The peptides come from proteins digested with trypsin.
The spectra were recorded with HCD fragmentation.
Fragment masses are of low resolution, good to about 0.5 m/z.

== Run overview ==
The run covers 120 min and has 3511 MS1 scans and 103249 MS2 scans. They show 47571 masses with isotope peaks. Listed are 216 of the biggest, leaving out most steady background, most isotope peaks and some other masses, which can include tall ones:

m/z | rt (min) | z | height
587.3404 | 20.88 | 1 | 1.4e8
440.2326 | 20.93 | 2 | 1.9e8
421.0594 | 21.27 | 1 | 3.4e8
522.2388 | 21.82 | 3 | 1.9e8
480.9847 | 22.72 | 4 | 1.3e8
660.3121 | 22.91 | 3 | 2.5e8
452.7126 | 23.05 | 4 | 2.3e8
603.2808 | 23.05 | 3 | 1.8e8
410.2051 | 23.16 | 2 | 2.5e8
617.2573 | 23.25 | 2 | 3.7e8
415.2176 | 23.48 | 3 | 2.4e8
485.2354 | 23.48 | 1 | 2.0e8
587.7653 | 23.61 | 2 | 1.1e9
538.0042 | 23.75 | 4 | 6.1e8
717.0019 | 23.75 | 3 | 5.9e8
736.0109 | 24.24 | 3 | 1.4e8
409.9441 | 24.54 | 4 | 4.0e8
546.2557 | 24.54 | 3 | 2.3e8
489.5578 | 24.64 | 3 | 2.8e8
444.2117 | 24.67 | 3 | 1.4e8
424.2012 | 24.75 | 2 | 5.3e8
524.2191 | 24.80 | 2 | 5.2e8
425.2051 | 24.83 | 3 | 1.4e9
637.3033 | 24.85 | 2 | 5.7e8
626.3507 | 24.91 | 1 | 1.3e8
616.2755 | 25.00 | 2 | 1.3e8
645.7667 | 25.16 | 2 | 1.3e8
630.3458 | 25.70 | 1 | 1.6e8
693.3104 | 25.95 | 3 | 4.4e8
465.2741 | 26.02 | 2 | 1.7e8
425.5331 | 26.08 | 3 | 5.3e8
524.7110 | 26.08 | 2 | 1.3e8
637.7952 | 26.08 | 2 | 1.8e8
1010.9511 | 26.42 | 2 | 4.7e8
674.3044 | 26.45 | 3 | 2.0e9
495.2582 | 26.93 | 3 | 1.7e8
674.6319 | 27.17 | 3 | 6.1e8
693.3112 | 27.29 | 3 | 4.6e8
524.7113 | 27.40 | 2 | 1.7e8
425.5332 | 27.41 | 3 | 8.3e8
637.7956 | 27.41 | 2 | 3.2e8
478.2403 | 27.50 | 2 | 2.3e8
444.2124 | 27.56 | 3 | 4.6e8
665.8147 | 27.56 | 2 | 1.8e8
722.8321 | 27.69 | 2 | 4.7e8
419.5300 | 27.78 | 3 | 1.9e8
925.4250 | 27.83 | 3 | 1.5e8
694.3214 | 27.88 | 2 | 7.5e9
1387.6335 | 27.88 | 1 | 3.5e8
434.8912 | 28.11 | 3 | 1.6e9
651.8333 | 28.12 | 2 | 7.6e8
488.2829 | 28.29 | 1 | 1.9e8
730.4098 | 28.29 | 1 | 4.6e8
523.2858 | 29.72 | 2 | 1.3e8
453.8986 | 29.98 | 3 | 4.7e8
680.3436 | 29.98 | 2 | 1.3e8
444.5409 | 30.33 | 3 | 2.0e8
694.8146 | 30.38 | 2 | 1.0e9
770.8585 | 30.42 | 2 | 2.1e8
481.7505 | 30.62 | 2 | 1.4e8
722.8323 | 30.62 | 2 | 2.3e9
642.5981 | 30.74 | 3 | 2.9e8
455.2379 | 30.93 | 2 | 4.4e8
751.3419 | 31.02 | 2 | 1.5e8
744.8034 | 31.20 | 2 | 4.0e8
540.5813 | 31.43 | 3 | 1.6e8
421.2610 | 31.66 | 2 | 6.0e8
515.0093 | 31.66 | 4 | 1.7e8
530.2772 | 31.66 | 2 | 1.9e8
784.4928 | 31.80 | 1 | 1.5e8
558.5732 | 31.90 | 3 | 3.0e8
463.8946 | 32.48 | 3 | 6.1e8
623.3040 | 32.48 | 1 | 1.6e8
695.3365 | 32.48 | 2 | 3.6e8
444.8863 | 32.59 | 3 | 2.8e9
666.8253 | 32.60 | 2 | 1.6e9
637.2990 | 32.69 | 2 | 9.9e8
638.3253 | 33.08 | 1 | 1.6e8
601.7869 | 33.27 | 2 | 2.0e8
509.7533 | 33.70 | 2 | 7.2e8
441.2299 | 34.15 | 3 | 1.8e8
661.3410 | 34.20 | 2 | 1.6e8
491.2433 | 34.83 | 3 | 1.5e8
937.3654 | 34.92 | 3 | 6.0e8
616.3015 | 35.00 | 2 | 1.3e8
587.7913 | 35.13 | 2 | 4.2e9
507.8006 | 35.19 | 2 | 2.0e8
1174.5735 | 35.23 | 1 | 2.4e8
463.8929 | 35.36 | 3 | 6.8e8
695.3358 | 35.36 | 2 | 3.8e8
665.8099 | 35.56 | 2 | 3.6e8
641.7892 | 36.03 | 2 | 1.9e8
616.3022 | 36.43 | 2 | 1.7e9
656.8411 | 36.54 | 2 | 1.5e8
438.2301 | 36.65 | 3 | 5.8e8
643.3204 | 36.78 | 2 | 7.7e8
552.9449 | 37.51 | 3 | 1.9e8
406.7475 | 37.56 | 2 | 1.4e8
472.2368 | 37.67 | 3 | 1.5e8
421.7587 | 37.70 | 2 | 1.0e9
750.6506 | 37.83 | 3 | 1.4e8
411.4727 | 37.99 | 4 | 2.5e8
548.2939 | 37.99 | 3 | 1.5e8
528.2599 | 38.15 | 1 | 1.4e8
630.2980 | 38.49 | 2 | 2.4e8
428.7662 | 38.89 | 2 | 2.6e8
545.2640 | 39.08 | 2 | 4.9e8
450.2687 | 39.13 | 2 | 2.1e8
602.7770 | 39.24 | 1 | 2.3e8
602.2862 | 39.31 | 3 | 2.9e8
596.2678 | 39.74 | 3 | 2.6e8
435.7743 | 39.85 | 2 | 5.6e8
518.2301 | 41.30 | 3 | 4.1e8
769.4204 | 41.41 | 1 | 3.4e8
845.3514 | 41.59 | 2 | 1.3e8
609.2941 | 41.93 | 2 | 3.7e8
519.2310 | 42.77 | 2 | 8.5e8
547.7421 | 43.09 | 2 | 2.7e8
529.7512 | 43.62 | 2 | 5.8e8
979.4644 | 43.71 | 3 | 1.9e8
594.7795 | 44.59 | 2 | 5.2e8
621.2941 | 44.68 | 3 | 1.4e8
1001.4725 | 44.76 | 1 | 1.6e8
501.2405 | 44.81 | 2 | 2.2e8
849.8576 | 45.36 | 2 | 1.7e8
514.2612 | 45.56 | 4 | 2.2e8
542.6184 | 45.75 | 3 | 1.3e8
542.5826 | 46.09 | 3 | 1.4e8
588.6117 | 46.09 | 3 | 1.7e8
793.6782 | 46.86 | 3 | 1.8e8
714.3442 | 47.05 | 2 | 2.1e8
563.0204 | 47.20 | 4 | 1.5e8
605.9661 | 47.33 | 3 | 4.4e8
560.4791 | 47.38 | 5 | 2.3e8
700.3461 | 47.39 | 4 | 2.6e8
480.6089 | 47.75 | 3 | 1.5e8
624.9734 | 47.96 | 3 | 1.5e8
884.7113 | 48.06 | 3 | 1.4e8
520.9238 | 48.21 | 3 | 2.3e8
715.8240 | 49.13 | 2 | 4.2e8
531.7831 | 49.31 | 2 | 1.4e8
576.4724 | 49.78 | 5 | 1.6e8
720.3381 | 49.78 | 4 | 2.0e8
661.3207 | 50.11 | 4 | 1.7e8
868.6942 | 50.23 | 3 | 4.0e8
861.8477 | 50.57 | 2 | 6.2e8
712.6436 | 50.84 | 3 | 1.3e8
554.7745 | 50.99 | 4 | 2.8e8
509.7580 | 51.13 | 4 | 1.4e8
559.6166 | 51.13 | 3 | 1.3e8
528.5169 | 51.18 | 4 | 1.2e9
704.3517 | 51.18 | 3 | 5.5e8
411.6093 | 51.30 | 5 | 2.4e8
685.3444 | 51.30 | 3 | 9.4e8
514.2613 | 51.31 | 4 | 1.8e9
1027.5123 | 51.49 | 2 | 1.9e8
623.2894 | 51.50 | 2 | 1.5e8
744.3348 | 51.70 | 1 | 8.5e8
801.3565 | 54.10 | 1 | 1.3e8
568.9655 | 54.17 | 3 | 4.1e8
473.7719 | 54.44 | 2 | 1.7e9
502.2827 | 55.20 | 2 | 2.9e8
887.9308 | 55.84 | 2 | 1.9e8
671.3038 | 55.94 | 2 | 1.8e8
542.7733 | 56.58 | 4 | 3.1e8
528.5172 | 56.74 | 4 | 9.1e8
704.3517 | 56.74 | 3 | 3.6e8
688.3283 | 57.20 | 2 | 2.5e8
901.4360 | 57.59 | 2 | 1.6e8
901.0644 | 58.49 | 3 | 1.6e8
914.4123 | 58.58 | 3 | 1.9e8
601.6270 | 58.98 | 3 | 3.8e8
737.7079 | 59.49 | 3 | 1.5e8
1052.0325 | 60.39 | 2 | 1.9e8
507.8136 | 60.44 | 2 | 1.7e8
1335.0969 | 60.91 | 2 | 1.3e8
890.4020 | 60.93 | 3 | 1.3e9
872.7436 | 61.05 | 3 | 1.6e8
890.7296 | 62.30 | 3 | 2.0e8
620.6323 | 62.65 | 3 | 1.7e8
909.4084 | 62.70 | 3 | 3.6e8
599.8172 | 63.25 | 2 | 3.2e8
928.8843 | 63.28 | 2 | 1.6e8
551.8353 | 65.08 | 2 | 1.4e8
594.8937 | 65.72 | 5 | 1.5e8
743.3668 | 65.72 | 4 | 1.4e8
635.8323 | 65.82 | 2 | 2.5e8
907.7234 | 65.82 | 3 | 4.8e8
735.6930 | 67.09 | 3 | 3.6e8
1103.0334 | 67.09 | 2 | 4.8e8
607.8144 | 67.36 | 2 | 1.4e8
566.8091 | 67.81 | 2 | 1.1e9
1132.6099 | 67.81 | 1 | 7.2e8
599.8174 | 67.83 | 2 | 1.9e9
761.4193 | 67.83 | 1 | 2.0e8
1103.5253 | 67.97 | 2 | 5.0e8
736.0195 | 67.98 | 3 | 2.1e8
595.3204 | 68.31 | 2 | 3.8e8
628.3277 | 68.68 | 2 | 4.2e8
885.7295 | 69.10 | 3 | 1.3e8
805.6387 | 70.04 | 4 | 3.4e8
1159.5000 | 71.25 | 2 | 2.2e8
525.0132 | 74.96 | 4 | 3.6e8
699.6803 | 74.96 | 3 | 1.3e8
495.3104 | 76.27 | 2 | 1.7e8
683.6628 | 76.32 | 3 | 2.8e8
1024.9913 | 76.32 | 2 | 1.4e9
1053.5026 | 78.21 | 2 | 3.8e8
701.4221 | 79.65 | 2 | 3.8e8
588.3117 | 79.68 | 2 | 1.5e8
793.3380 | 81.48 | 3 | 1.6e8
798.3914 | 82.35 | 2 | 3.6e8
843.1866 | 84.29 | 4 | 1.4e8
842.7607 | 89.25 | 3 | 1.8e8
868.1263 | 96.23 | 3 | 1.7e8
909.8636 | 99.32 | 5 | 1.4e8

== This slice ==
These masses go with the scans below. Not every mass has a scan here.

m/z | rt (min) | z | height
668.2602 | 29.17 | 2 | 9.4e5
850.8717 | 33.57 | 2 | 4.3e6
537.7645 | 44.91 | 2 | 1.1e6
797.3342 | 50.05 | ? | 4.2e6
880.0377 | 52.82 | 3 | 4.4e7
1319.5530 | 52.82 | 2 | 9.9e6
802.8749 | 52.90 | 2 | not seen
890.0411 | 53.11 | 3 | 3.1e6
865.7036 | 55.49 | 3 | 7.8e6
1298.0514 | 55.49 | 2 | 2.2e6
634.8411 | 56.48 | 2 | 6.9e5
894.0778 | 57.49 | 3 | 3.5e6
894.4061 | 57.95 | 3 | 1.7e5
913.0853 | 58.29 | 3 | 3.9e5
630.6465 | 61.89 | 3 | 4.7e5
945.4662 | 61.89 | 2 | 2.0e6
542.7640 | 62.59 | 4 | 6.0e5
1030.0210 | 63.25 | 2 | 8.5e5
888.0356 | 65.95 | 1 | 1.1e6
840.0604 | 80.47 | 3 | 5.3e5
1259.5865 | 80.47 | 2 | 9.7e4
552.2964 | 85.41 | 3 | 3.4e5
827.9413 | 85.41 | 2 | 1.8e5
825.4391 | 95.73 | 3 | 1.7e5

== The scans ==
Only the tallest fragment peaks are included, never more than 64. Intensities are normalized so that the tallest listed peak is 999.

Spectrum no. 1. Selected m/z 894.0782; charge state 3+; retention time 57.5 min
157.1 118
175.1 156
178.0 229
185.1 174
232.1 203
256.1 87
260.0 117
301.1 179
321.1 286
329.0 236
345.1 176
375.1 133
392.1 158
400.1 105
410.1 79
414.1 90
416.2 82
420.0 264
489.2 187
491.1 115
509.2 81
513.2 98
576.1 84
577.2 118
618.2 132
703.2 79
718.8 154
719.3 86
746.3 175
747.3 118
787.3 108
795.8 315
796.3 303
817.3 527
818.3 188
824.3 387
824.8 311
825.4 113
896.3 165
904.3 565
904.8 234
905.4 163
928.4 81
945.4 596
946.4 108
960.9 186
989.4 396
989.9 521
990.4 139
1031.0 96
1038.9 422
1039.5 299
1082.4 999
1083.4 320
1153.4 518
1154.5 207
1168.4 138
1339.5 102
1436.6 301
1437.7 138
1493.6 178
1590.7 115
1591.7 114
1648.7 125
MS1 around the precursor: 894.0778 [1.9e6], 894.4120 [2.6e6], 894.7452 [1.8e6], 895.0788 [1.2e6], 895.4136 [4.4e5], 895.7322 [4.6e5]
Assigned peaks: y1 +R at 175.1; y3 +AE at 375.1; y4 +N at 489.2; y5 +E at 618.2; y6 +Q at 746.3; y7 +A at 817.3; y8 +Q at 945.4; y9 +H at 1082.4; y10(2+) +A at 577.2; y11 +W at 1339.5; y12 +P at 1436.6; y12(2+) at 718.8; y13 +G at 1493.6; y14 +P at 1590.7; y14(2+) at 795.8; y15(2+) +G at 824.3; y16(2+) +C[+57.0215] at 904.3; y17(2+) +L at 960.9; y18(2+) +G at 989.9; y19(2+) +V at 1038.9; y21(2+) +C[+57.0215]V at 1168.4; b2 +LA at 185.1; b3 +C[+57.0215] at 345.1; b6 +C[+57.0215]VV at 703.2; y8-NH3 at 928.4; a2 or y1-H2O at 157.1; y10 or b21(2+) at 1153.4; y7 13C at 818.3; y8 13C at 946.4; y9 13C at 1083.4; y12 13C at 1437.7; y14 13C at 1591.7
Rank 1: LAC[+57.0215]C[+57.0215]VVGLC[+57.0215]GPGPWAHQAQENAER (0.99)

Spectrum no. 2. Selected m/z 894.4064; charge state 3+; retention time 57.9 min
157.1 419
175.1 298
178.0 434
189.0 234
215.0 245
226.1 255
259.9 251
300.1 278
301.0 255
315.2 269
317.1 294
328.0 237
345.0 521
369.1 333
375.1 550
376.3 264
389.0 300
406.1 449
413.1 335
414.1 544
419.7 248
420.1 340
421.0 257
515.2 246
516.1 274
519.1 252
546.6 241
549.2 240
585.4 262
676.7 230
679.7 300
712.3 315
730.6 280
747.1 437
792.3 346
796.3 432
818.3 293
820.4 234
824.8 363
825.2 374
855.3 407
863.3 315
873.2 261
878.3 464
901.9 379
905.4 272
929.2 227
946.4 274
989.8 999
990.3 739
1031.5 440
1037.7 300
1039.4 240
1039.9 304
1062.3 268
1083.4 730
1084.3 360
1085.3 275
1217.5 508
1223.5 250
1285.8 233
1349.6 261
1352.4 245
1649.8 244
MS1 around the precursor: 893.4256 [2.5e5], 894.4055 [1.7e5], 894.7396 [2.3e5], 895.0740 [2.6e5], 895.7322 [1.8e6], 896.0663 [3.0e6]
Compared with scan 1, the neutral mass is about 0.98 Da heavier. Shared peaks include scan 1's b3, y1, y3 and y18(2+).
Assigned peaks: y1 +R at 175.1; y3 +AE at 375.1; y6 +QEN[+0.9840] at 747.1; y7 +A at 818.3; y8 +Q at 946.4; y9 +H at 1083.4; y14(2+) at 796.3; y15(2+) +G at 825.2; y16(2+) +C[+57.0215] at 905.4; y18(2+) +GL at 989.8; y19(2+) +V at 1039.9; b3 +LAC[+57.0215] at 345.0; b8 at 873.2; y8-NH3 at 929.2; b8-H2O at 855.3; a3 at 317.1; a2 or y1-H2O at 157.1; y9 13C at 1084.3
Rank 1: LAC[+57.0215]C[+57.0215]VVGLC[+57.0215]GPGPWAHQAQEN[+0.9840]AER (0.85); LAC[+57.0215]C[+57.0215]VVGLC[+57.0215]GPGPWAHQAQ[+0.9840]ENAER (0.10)

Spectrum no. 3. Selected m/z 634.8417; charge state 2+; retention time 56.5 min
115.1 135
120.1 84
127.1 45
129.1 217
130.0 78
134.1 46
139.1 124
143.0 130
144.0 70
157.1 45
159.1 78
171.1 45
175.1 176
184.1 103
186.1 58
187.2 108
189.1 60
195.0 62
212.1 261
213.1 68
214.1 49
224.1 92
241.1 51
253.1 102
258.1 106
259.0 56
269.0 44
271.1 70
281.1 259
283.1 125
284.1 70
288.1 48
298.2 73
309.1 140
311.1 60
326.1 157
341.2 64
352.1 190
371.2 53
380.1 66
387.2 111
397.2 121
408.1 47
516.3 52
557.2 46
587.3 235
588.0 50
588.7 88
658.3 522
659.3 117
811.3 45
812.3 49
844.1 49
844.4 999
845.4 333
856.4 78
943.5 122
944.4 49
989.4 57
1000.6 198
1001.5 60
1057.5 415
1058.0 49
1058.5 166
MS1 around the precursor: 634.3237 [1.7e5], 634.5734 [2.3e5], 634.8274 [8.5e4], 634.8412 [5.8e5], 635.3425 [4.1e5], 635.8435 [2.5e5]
Assigned peaks: y1 +R at 175.1; y2 +I at 288.1; y3 +V at 387.2; y4 +E at 516.3; y5 +A at 587.3; y6 +A at 658.3; y7 +W at 844.4; y8 +V at 943.5; y9 +G at 1000.6; y10 +G at 1057.5; b1 +[+57.0215]-G at 115.1; b2 +P at 212.1; b3 +G at 269.0; b4 +G at 326.1; y1-H2O at 157.1; y2-NH3 at 271.1; b2-NH3 at 195.0; b4-NH3 at 309.1; b5-NH3 at 408.1; a2 at 184.1; a3 at 241.1; a4 at 298.2; a5 at 397.2; immonium W at 159.1; y6 13C at 659.3; y7 13C at 845.4; y8 13C at 944.4; y9 13C at 1001.5
Rank 1: [+57.0215]-GPGGVWAAEVIR (0.65)

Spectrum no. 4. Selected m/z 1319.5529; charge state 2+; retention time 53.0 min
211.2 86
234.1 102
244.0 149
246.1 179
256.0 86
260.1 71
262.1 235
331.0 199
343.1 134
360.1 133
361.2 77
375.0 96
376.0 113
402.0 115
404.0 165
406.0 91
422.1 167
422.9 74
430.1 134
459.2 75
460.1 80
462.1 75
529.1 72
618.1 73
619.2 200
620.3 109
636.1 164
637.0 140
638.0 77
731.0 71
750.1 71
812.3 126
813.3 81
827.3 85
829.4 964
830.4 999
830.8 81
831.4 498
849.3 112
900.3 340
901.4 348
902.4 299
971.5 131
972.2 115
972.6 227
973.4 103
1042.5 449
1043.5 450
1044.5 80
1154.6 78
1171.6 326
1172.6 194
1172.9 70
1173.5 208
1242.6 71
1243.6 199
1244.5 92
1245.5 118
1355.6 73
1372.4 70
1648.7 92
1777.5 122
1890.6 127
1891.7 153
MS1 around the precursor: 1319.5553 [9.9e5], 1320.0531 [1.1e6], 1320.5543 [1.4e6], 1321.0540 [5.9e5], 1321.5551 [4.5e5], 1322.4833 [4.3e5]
Assigned peaks: y2 +AR at 246.1; y3 +N at 360.1; y4 +V at 459.2; y5 +C[+57.0215] at 619.2; y7 +PL at 829.4; y8 +A at 900.3; y9 +A at 971.5; y10 +A at 1042.5; y11 +E at 1171.6; y12 +A at 1242.6; b2 +[+43.0058]-MS at 262.1; b3 +C[+57.0215] at 422.1; b5 +VD at 636.1; y3-NH3 at 343.1; y7-NH3 at 812.3; y11-NH3 at 1154.6; b2-H2O at 244.0; b3-H2O at 404.0; b5-H2O at 618.1; a2 at 234.1; y7-NH3 13C at 813.3; y11 13C at 1172.6
Rank 1: [+43.0058]-MSC[+57.0215]VDINEC[+57.0215]DEAEAAAPLC[+57.0215]VNAR (0.75)

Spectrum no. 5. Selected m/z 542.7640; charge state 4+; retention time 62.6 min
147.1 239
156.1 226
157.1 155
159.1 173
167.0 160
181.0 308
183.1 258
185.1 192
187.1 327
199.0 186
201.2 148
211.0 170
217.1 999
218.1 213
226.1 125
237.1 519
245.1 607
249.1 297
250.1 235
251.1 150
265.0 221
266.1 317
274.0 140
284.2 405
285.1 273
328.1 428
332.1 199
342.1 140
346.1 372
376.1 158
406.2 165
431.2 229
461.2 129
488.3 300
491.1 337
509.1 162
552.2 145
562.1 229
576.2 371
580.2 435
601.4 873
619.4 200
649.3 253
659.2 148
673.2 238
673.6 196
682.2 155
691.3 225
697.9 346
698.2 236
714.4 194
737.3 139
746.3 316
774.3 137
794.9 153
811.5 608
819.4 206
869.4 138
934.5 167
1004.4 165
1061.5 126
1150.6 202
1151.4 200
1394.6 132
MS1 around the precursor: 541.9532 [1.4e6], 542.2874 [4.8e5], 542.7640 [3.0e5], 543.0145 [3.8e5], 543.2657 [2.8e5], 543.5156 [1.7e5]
Assigned peaks: y1 +K at 147.1; y2 +H at 284.2; y3 +F at 431.2; y5 +FI at 691.3; y6 +K at 819.4; y7 +D at 934.5; y9 +SE at 1150.6; y9(2+) at 576.2; y11 +PF at 1394.6; y11(2+) at 697.9; y12(2+) +P at 746.3; y13(2+) +P at 794.9; b2 +DE at 245.1; b3 +T at 346.1; b4 +Y at 509.1; b5 +A at 580.2; b7 +PP at 774.3; b15(2+) at 869.4; y2-H2O at 266.1; b3-H2O at 328.1; b4-H2O at 491.1; b5-H2O at 562.1; b6-H2O at 659.2; a2 at 217.1; a5 at 552.2; y10(2+) or a6 at 649.3
Rank 1: DETYAPPPFSEDKFIFHK (0.99)

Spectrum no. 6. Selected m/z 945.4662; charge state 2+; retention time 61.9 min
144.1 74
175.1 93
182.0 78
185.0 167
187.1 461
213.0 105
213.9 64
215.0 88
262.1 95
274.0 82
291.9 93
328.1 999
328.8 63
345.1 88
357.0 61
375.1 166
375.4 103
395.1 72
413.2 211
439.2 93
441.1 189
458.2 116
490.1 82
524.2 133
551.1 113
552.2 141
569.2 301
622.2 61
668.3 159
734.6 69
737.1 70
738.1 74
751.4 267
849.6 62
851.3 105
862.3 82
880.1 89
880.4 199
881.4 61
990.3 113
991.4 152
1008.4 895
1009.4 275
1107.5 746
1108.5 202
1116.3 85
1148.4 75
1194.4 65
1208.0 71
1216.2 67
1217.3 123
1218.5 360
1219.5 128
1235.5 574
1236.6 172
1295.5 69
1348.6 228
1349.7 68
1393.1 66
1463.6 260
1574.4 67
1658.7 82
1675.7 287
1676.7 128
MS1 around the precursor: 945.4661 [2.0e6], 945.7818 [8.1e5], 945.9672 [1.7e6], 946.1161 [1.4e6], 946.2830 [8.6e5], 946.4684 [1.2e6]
Assigned peaks: y1 +R at 175.1; y2 +S at 262.1; y3 +L at 375.1; y4 +D at 490.1; y6 +NF at 751.4; y7 +E at 880.4; y8 +Q at 1008.4; y9 +V at 1107.5; y10 +Q at 1235.5; y11 +I at 1348.6; y12 +D at 1463.6; y14 +PD at 1675.7; b2 +TL at 215.0; y3-H2O at 357.0; y7-H2O at 862.3; y8-H2O at 990.3; y8-NH3 at 991.4; y10-NH3 at 1218.5; y14-NH3 at 1658.7; b5-H2O at 524.2; a2 at 187.1; y7 13C at 881.4; y8 13C at 1009.4; y9 13C at 1108.5; y10-NH3 13C at 1219.5; y11 13C at 1349.7; y14 13C at 1676.7
Rank 1: TLPDDIQVQENFDLSR (0.99)

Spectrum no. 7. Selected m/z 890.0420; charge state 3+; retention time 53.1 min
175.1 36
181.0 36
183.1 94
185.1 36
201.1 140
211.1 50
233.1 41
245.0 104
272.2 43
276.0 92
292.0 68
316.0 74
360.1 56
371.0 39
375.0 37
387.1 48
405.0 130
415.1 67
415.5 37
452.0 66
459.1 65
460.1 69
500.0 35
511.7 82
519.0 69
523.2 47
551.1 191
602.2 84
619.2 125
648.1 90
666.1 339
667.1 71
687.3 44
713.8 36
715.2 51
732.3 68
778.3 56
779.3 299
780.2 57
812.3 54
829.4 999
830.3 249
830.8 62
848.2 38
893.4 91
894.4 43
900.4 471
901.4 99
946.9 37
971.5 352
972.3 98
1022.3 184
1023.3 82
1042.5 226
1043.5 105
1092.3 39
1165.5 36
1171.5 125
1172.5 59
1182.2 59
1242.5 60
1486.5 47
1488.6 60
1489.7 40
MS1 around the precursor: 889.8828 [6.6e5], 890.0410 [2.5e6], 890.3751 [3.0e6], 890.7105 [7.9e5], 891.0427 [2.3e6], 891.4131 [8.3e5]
Assigned peaks: y1 +R at 175.1; y3 +NA at 360.1; y4 +V at 459.1; y5 +C[+57.0215] at 619.2; y6 +L at 732.3; y7 +P at 829.4; y8 +A at 900.4; y9 +A at 971.5; y10 +A at 1042.5; y11 +E at 1171.5; y12 +A at 1242.5; b2 +[+57.0215]-M[+15.9949]S at 292.0; b3 +C[+57.0215] at 452.0; b4 +V at 551.1; b4(2+) at 276.0; b5 +D at 666.1; b6 +I at 779.3; b7 +N at 893.4; b8 +E at 1022.3; b8(2+) at 511.7; b11(2+) +C[+57.0215]DE at 713.8; y5-NH3 at 602.2; b5-H2O at 648.1; a4 at 523.2; b5 13C at 667.1; b6 13C at 780.2; y7 13C at 830.3; b7 13C at 894.4; y8 13C at 901.4; y9 13C at 972.3; b8 13C at 1023.3; y10 13C at 1043.5; y11 13C at 1172.5
Rank 1: [+57.0215]-M[+15.9949]SC[+57.0215]VDINEC[+57.0215]DEAEAAAPLC[+57.0215]VNAR (0.70)

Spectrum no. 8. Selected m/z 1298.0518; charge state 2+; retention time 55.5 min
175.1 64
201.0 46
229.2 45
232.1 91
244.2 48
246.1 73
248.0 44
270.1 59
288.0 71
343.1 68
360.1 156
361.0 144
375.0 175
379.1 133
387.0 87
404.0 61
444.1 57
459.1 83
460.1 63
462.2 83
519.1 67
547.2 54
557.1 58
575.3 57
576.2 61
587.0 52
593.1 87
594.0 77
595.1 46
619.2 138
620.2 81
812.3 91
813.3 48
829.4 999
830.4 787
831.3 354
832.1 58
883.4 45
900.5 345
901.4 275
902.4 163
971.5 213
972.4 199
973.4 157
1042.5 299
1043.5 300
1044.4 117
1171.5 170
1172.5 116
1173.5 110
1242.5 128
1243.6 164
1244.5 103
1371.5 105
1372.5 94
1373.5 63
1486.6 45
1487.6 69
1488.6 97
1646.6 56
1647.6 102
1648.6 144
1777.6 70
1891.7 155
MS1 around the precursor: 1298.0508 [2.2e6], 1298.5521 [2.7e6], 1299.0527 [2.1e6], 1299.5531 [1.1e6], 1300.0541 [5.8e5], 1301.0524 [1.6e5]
Assigned peaks: y1 +R at 175.1; y2 +A at 246.1; y3 +N at 360.1; y4 +V at 459.1; y5 +C[+57.0215] at 619.2; y7 +PL at 829.4; y8 +A at 900.5; y9 +A at 971.5; y10 +A at 1042.5; y11 +E at 1171.5; y12 +A at 1242.5; y13 +E at 1371.5; y14 +D at 1486.6; y15 +C[+57.0215] at 1646.6; b3 +MSC[+57.0215] at 379.1; b5 +VD at 593.1; y2-NH3 at 229.2; y3-NH3 at 343.1; y7-NH3 at 812.3; y8-NH3 at 883.4; b2-H2O at 201.0; b5-H2O at 575.3; b5-NH3 at 576.2; y7-NH3 13C at 813.3; y11 13C at 1172.5; y13 13C at 1372.5
Rank 1: MSC[+57.0215]VDINEC[+57.0215]DEAEAAAPLC[+57.0215]VNAR (0.99)

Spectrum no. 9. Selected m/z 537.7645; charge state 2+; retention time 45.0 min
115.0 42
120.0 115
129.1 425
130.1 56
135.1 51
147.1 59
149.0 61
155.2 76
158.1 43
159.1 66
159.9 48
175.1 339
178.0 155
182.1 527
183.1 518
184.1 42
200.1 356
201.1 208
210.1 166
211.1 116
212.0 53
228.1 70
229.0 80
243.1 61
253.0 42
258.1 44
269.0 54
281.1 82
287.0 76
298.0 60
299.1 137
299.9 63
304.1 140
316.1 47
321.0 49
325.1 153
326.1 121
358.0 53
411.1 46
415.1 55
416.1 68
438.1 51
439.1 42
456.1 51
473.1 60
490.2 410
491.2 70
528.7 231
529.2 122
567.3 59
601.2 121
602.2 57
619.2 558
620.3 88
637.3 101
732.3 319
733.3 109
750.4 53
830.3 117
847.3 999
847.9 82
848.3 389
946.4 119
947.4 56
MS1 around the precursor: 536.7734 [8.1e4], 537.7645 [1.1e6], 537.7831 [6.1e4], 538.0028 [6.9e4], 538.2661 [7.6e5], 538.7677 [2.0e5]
Assigned peaks: y1 +R at 175.1; y2 +E at 304.1; y3 +W at 490.2; y4 +E at 619.2; y5 +L at 732.3; y6 +D at 847.3; y7 +V at 946.4; b2 +QV at 228.1; b4 +DL at 456.1; y1-NH3 at 158.1; y2-NH3 at 287.0; y3-NH3 at 473.1; y4-H2O at 601.2; y6-NH3 at 830.3; b2-H2O at 210.1; b3-H2O at 325.1; b4-H2O at 438.1; b5-H2O at 567.3; a2 at 200.1; parent-H2O(2+) at 528.7; immonium W at 159.1; y3 13C at 491.2; y4 13C at 620.3; y5 13C at 733.3; y7 13C at 947.4
Rank 1: QVDLEWER (0.99)

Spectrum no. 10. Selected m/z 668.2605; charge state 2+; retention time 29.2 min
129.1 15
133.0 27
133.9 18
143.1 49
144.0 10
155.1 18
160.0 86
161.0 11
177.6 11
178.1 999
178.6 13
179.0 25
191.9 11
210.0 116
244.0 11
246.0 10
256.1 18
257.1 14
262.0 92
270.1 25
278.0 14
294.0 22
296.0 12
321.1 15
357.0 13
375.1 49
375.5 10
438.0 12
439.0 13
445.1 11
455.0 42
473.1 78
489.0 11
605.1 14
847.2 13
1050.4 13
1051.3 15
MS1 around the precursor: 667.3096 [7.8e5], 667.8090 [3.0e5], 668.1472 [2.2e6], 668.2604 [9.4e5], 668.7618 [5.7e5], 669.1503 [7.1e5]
Assigned peaks: y4 at 375.1
Rank 1: VGGAC[+57.0215]C[+57.0215]PVC[+57.0215]PGDS (0.90)

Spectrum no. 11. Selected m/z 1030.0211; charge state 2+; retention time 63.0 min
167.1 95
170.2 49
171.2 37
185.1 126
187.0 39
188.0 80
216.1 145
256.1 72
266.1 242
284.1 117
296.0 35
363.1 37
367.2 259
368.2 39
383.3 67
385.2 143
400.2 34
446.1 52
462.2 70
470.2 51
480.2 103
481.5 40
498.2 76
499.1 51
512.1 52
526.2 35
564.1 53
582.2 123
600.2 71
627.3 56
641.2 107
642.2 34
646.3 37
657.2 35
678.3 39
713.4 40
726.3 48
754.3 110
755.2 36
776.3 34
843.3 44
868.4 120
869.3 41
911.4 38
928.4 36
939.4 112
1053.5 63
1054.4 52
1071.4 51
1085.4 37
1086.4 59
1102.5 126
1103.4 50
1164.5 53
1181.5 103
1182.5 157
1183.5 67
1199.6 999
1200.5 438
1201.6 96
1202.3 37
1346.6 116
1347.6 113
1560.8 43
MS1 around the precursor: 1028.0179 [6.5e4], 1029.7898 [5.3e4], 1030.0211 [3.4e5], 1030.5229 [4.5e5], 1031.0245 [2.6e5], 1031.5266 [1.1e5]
Assigned peaks: y4 at 446.1; y10 at 1102.5; y11 +P at 1199.6; y12 +F at 1346.6; y14 +TL at 1560.8; b2 +[+57.0215]-SA at 216.1; b4 +PS at 400.2; b7 +VTL at 713.4; y10-NH3 at 1085.4; y11-H2O at 1181.5; y11-NH3 at 1182.5; b3-NH3 at 296.0; b6-H2O at 582.2; b9-H2O at 939.4; a2 at 188.0; y10 13C at 1103.4; y11-NH3 13C at 1183.5; y11 13C at 1200.5; y12 13C at 1347.6
Rank 1: [+57.0215]-SAPSVTLFPPSTEELNANK (0.70)

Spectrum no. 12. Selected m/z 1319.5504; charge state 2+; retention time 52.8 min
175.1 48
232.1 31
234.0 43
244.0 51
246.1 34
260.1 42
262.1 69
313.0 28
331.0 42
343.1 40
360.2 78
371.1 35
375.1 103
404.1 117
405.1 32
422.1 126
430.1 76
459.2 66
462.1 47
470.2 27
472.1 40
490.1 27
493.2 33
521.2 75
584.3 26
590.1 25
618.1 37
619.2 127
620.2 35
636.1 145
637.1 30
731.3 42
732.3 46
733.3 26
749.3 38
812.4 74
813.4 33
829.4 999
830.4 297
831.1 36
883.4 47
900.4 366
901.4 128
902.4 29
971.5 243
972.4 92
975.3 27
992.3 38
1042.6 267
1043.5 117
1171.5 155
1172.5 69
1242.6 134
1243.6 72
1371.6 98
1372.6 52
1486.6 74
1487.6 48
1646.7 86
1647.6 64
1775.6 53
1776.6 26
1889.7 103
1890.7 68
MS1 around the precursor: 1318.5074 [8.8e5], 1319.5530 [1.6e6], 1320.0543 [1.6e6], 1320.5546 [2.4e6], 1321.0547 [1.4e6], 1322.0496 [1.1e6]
Compared with scan 8, the neutral mass is about 43.00 Da heavier. The peaks in common include scan 8's y8, y9, y10, y11, y12, y13, y14 and y15. Shifted by that mass: that scan's b3 to 422.1, b5 to 636.1.
Assigned peaks: y2 +AR at 246.1; y3 +N at 360.2; y4 +V at 459.2; y5 +C[+57.0215] at 619.2; y6 +L at 732.3; y7 +P at 829.4; y8 +A at 900.4; y9 +A at 971.5; y10 +A at 1042.6; y11 +E at 1171.5; y12 +A at 1242.6; y13 +E at 1371.6; y14 +D at 1486.6; y15 +C[+57.0215] at 1646.7; y16 +E at 1775.6; b2 +[+43.0058]-MS at 262.1; b3 +C[+57.0215] at 422.1; b4 +V at 521.2; b5 +D at 636.1; b6 +I at 749.3; b8 +NE at 992.3; y3-NH3 at 343.1; y7-NH3 at 812.4; y8-NH3 at 883.4; b2-H2O at 244.0; b3-H2O at 404.1; b5-H2O at 618.1; b6-H2O at 731.3; b8-NH3 at 975.3; a2 at 234.0; a4 at 493.2; y17 or b17-NH3 at 1889.7; y5 13C at 620.2; b5 13C at 637.1; y6 13C at 733.3; y7-NH3 13C at 813.4; y7 13C at 830.4; y8 13C at 901.4; y9 13C at 972.4; y10 13C at 1043.5; y11 13C at 1172.5; y12 13C at 1243.6; y13 13C at 1372.6; y14 13C at 1487.6; y15 13C at 1647.6; y16 13C at 1776.6
Rank 1: [+43.0058]-MSC[+57.0215]VDINEC[+57.0215]DEAEAAAPLC[+57.0215]VNAR (0.85)

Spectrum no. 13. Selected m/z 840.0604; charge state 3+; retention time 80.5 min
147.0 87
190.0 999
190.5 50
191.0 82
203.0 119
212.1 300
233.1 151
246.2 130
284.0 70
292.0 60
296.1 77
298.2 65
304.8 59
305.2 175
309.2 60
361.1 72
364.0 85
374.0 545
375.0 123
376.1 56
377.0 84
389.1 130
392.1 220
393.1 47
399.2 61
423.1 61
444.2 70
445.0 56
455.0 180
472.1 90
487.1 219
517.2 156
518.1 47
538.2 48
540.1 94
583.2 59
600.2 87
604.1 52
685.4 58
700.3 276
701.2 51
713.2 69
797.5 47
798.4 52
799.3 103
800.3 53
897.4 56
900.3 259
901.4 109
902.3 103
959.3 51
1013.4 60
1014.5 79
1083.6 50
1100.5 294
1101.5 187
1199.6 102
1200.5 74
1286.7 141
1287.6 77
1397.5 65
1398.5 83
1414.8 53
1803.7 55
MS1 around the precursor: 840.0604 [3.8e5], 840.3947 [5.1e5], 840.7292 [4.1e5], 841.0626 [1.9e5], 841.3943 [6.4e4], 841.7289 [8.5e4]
Assigned peaks: y1 +K at 147.0; y2 +V at 246.2; y3 +M at 377.0; y4 +Y at 540.1; y5 +C[+57.0215] at 700.3; y6 +V at 799.3; y7 +T at 900.3; y8 +L at 1013.4; y9 +S at 1100.5; y10 +V at 1199.6; y10(2+) at 600.2; y11 +S at 1286.7; y12 +Q at 1414.8; b1 +[+42.0106]-M[+15.9949] at 190.0; b2 +D at 305.2; b3 +S at 392.1; y9-NH3 at 1083.6; b3-H2O at 374.0; b4-H2O at 487.1; b8-NH3 at 959.3; a3 at 364.0; b3-H2O 13C at 375.0; b3 13C at 393.1; y5 13C at 701.2; y6 13C at 800.3; y7 13C at 901.4; y9 13C at 1101.5; y10 13C at 1200.5; y11 13C at 1287.6
Rank 1: [+42.0106]-M[+15.9949]DSLPNPYQQSVSLTVC[+57.0215]YMVK (0.99)

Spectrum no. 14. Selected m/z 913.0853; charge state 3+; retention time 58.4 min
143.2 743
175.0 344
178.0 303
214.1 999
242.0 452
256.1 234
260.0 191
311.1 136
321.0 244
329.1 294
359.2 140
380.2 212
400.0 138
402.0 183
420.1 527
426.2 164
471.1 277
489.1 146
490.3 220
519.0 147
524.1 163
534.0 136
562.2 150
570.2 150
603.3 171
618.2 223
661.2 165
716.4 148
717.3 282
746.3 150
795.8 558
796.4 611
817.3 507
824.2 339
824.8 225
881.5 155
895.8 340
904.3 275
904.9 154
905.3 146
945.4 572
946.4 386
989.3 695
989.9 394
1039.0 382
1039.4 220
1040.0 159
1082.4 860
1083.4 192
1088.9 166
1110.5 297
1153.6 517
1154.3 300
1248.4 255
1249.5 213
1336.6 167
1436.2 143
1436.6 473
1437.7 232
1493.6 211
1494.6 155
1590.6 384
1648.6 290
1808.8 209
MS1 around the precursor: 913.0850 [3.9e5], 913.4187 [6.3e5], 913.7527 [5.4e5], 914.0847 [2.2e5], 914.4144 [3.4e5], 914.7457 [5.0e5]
Compared with scan 1, the neutral mass is about 57.02 Da heavier. The peaks in common include that scan's y9, y12, y13, y14, y14(2+), y15(2+), y16(2+) and y19(2+). Shifted by that mass, divided by the ion's charge: that scan's b2 to 242.0, b3 to 402.0, y17(2+) to 989.3 (y18(2+) here).
Assigned peaks: y1 +R at 175.0; y4 +NAE at 489.1; y5 +E at 618.2; y6 +Q at 746.3; y7 +A at 817.3; y8 +Q at 945.4; y9 +H at 1082.4; y10 +A at 1153.6; y12 +PW at 1436.6; y13 +G at 1493.6; y14 +P at 1590.6; y14(2+) at 795.8; y15(2+) +G at 824.2; y16(2+) +C[+57.0215] at 904.3; y16(3+) at 603.3; y18(2+) +GL at 989.3; y19(2+) +V at 1039.0; y20(2+) +V at 1088.9; y22(2+) +C[+57.0215]C[+57.0215] at 1248.4; b2 +[+57.0215]-LA at 242.0; b3 +C[+57.0215] at 402.0; b4 +C[+57.0215] at 562.2; b5 +V at 661.2; y4-H2O at 471.1; a2 at 214.1; y8 13C at 946.4; y9 13C at 1083.4; y12 13C at 1437.7; y13 13C at 1494.6
Rank 1: [+57.0215]-LAC[+57.0215]C[+57.0215]VVGLC[+57.0215]GPGPWAHQAQENAER (0.60)

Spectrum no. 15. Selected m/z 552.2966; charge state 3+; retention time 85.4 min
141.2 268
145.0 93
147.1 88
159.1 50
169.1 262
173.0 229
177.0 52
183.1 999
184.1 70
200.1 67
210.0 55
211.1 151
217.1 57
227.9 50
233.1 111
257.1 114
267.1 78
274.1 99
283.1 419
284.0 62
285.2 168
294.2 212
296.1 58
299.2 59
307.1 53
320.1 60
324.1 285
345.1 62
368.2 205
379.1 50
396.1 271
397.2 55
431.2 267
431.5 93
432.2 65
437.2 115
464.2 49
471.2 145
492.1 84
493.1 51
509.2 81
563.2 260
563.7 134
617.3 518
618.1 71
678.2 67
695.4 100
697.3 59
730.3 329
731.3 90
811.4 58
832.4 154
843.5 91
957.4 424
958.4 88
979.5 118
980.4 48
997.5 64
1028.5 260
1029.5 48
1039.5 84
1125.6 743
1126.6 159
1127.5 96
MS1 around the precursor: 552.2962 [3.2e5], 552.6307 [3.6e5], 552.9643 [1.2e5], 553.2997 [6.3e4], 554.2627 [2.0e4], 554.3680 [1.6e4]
Assigned peaks: y1 +K at 147.1; y2 +F at 294.2; y3 +H at 431.2; y4 +W at 617.3; y5 +I at 730.3; y6 +I at 843.5; y7 +N at 957.4; y8 +A at 1028.5; y9 +P at 1125.6; y9(2+) at 563.2; b2 +DG at 173.0; b3 +F at 320.1; a2 at 145.0; immonium W at 159.1; y4 13C at 618.1; y5 13C at 731.3; y7 13C at 958.4; y8 13C at 1029.5; y9 13C at 1126.6
Rank 1: DGFPIPANIIWHFK (0.99)

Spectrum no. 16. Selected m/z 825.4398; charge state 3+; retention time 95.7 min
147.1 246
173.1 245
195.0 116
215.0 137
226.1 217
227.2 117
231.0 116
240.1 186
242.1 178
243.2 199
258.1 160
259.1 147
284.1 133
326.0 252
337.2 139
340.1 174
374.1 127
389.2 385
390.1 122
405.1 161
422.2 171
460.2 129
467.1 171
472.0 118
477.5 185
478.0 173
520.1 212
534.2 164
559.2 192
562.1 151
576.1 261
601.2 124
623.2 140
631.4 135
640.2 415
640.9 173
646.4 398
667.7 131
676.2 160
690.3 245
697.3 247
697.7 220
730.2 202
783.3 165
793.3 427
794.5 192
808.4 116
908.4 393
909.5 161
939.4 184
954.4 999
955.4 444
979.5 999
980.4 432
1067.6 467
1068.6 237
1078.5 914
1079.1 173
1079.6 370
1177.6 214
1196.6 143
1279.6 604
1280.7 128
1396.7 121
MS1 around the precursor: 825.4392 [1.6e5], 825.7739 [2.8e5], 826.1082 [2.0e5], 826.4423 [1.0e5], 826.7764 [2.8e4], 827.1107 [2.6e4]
Assigned peaks: y1 +K at 147.1; y3 +LE at 389.2; y5 +GL at 559.2; y6 +S at 646.4; y7 +F at 793.3; y8 +D at 908.4; y9 +A at 979.5; y10 +V at 1078.5; y11 +V at 1177.6; b2 +KP at 226.1; b4 +QI at 467.1; b6 +TE at 697.3; b8 +EQ at 954.4; b8(2+) at 478.0; b9 +L at 1067.6; b9(2+) at 534.2; b10 +E at 1196.6; b12 +TV at 1396.7; y2-H2O at 258.1; b3-NH3 at 337.2; b7-H2O at 808.4; b11-H2O at 1279.6; y12(2+) or b11-H2O(2+) at 640.2; y3 13C at 390.1; y7 13C at 794.5; y8 13C at 909.5; b8 13C at 955.4; y9 13C at 980.4; b9 13C at 1068.6; b11-H2O 13C at 1280.7
Rank 1: KPQITEEQLETVVADFSGLLEK (0.99)

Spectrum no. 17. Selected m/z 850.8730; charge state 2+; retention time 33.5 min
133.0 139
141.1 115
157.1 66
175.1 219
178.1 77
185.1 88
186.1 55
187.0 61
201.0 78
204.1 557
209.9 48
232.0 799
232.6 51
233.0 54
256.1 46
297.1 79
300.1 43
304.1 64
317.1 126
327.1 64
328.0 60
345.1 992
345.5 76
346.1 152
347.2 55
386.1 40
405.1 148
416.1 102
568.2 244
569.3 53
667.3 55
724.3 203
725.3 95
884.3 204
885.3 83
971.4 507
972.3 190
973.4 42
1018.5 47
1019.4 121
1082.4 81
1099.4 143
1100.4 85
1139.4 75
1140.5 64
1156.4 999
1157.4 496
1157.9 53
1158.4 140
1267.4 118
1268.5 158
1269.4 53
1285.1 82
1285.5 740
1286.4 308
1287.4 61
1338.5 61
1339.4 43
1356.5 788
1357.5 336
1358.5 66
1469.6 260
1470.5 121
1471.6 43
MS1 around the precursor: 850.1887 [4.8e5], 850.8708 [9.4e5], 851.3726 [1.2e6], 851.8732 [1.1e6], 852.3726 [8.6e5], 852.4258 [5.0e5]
Assigned peaks: y1 +R at 175.1; y2 +E at 304.1; y3 +T at 405.1; y4 +Y at 568.2; y5 +V at 667.3; y6 +G at 724.3; y7 +C[+57.0215] at 884.3; y8 +S at 971.4; y9 +Q at 1099.4; y10 +G at 1156.4; y11 +E at 1285.5; y12 +A at 1356.5; y13 +L at 1469.6; b2 +C[+57.0215]A at 232.0; b3 +L at 345.1; b4 +A at 416.1; y1-H2O at 157.1; y9-NH3 at 1082.4; y10-NH3 at 1139.4; y11-H2O at 1267.4; y12-H2O at 1338.5; b3-H2O at 327.1; a1 at 133.0; a2 at 204.1; a3 at 317.1; y11-NH3 or a12 at 1268.5; y4 13C at 569.3; y6 13C at 725.3; y7 13C at 885.3; y8 13C at 972.3; y9 13C at 1100.4; y10-NH3 13C at 1140.5; y10 13C at 1157.4; y11 13C at 1286.4; y12 13C at 1357.5; y13 13C at 1470.5
Rank 1: C[+57.0215]ALAEGQSC[+57.0215]GVYTER (0.99)

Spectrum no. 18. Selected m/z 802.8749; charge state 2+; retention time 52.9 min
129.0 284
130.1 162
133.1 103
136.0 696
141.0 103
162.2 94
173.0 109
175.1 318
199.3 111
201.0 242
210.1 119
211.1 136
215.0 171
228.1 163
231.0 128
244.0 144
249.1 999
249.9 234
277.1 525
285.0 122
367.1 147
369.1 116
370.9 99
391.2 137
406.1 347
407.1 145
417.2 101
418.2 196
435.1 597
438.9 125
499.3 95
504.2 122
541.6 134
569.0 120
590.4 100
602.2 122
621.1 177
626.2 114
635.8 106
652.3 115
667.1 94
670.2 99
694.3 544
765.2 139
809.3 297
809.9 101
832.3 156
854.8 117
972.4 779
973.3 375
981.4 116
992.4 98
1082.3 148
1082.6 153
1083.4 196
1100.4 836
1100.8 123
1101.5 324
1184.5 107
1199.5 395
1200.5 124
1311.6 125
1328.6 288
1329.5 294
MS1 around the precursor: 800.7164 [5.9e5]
Assigned peaks: y1 +R at 175.1; y3 +PY at 435.1; y5 +C[+57.0215]V at 694.3; y6 +D at 809.3; y7 +Y at 972.4; y8 +Q at 1100.4; y9 +V at 1199.5; y10 +E at 1328.6; b2 +YL at 277.1; b3 +E at 406.1; y3-H2O at 417.2; y3-NH3 at 418.2; y8-NH3 at 1083.4; a2 at 249.1; y7 13C at 973.3; y9 13C at 1200.5; y10 13C at 1329.5
Rank 1: YLEVQYDC[+57.0215]VPYR (0.99)

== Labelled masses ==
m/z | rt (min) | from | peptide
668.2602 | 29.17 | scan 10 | VGGAC[+57.0215]C[+57.0215]PVC[+57.0215]PGDS
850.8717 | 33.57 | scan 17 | C[+57.0215]ALAEGQSC[+57.0215]GVYTER
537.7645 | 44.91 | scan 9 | QVDLEWER
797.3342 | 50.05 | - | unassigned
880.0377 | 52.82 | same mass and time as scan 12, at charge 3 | [+43.0058]-MSC[+57.0215]VDINEC[+57.0215]DEAEAAAPLC[+57.0215]VNAR
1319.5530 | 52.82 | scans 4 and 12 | [+43.0058]-MSC[+57.0215]VDINEC[+57.0215]DEAEAAAPLC[+57.0215]VNAR
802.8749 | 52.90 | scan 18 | YLEVQYDC[+57.0215]VPYR
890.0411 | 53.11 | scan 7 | [+57.0215]-M[+15.9949]SC[+57.0215]VDINEC[+57.0215]DEAEAAAPLC[+57.0215]VNAR (uncertain)
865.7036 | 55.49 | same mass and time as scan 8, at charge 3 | MSC[+57.0215]VDINEC[+57.0215]DEAEAAAPLC[+57.0215]VNAR
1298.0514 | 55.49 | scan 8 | MSC[+57.0215]VDINEC[+57.0215]DEAEAAAPLC[+57.0215]VNAR
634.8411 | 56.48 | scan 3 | [+57.0215]-GPGGVWAAEVIR (uncertain)
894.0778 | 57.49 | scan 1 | LAC[+57.0215]C[+57.0215]VVGLC[+57.0215]GPGPWAHQAQENAER
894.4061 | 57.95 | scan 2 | LAC[+57.0215]C[+57.0215]VVGLC[+57.0215]GPGPWAHQAQEN[+0.9840]AER (site uncertain)
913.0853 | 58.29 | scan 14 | [+57.0215]-LAC[+57.0215]C[+57.0215]VVGLC[+57.0215]GPGPWAHQAQENAER (uncertain)
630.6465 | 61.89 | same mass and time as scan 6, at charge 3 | TLPDDIQVQENFDLSR
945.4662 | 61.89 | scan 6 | TLPDDIQVQENFDLSR
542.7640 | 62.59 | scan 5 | DETYAPPPFSEDKFIFHK
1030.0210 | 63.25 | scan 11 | [+57.0215]-SAPSVTLFPPSTEELNANK (uncertain)
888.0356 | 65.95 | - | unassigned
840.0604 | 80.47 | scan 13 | [+42.0106]-M[+15.9949]DSLPNPYQQSVSLTVC[+57.0215]YMVK
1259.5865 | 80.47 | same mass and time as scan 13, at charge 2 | [+42.0106]-M[+15.9949]DSLPNPYQQSVSLTVC[+57.0215]YMVK
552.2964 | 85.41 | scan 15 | DGFPIPANIIWHFK
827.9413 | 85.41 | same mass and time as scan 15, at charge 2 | DGFPIPANIIWHFK
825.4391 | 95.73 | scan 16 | KPQITEEQLETVVADFSGLLEK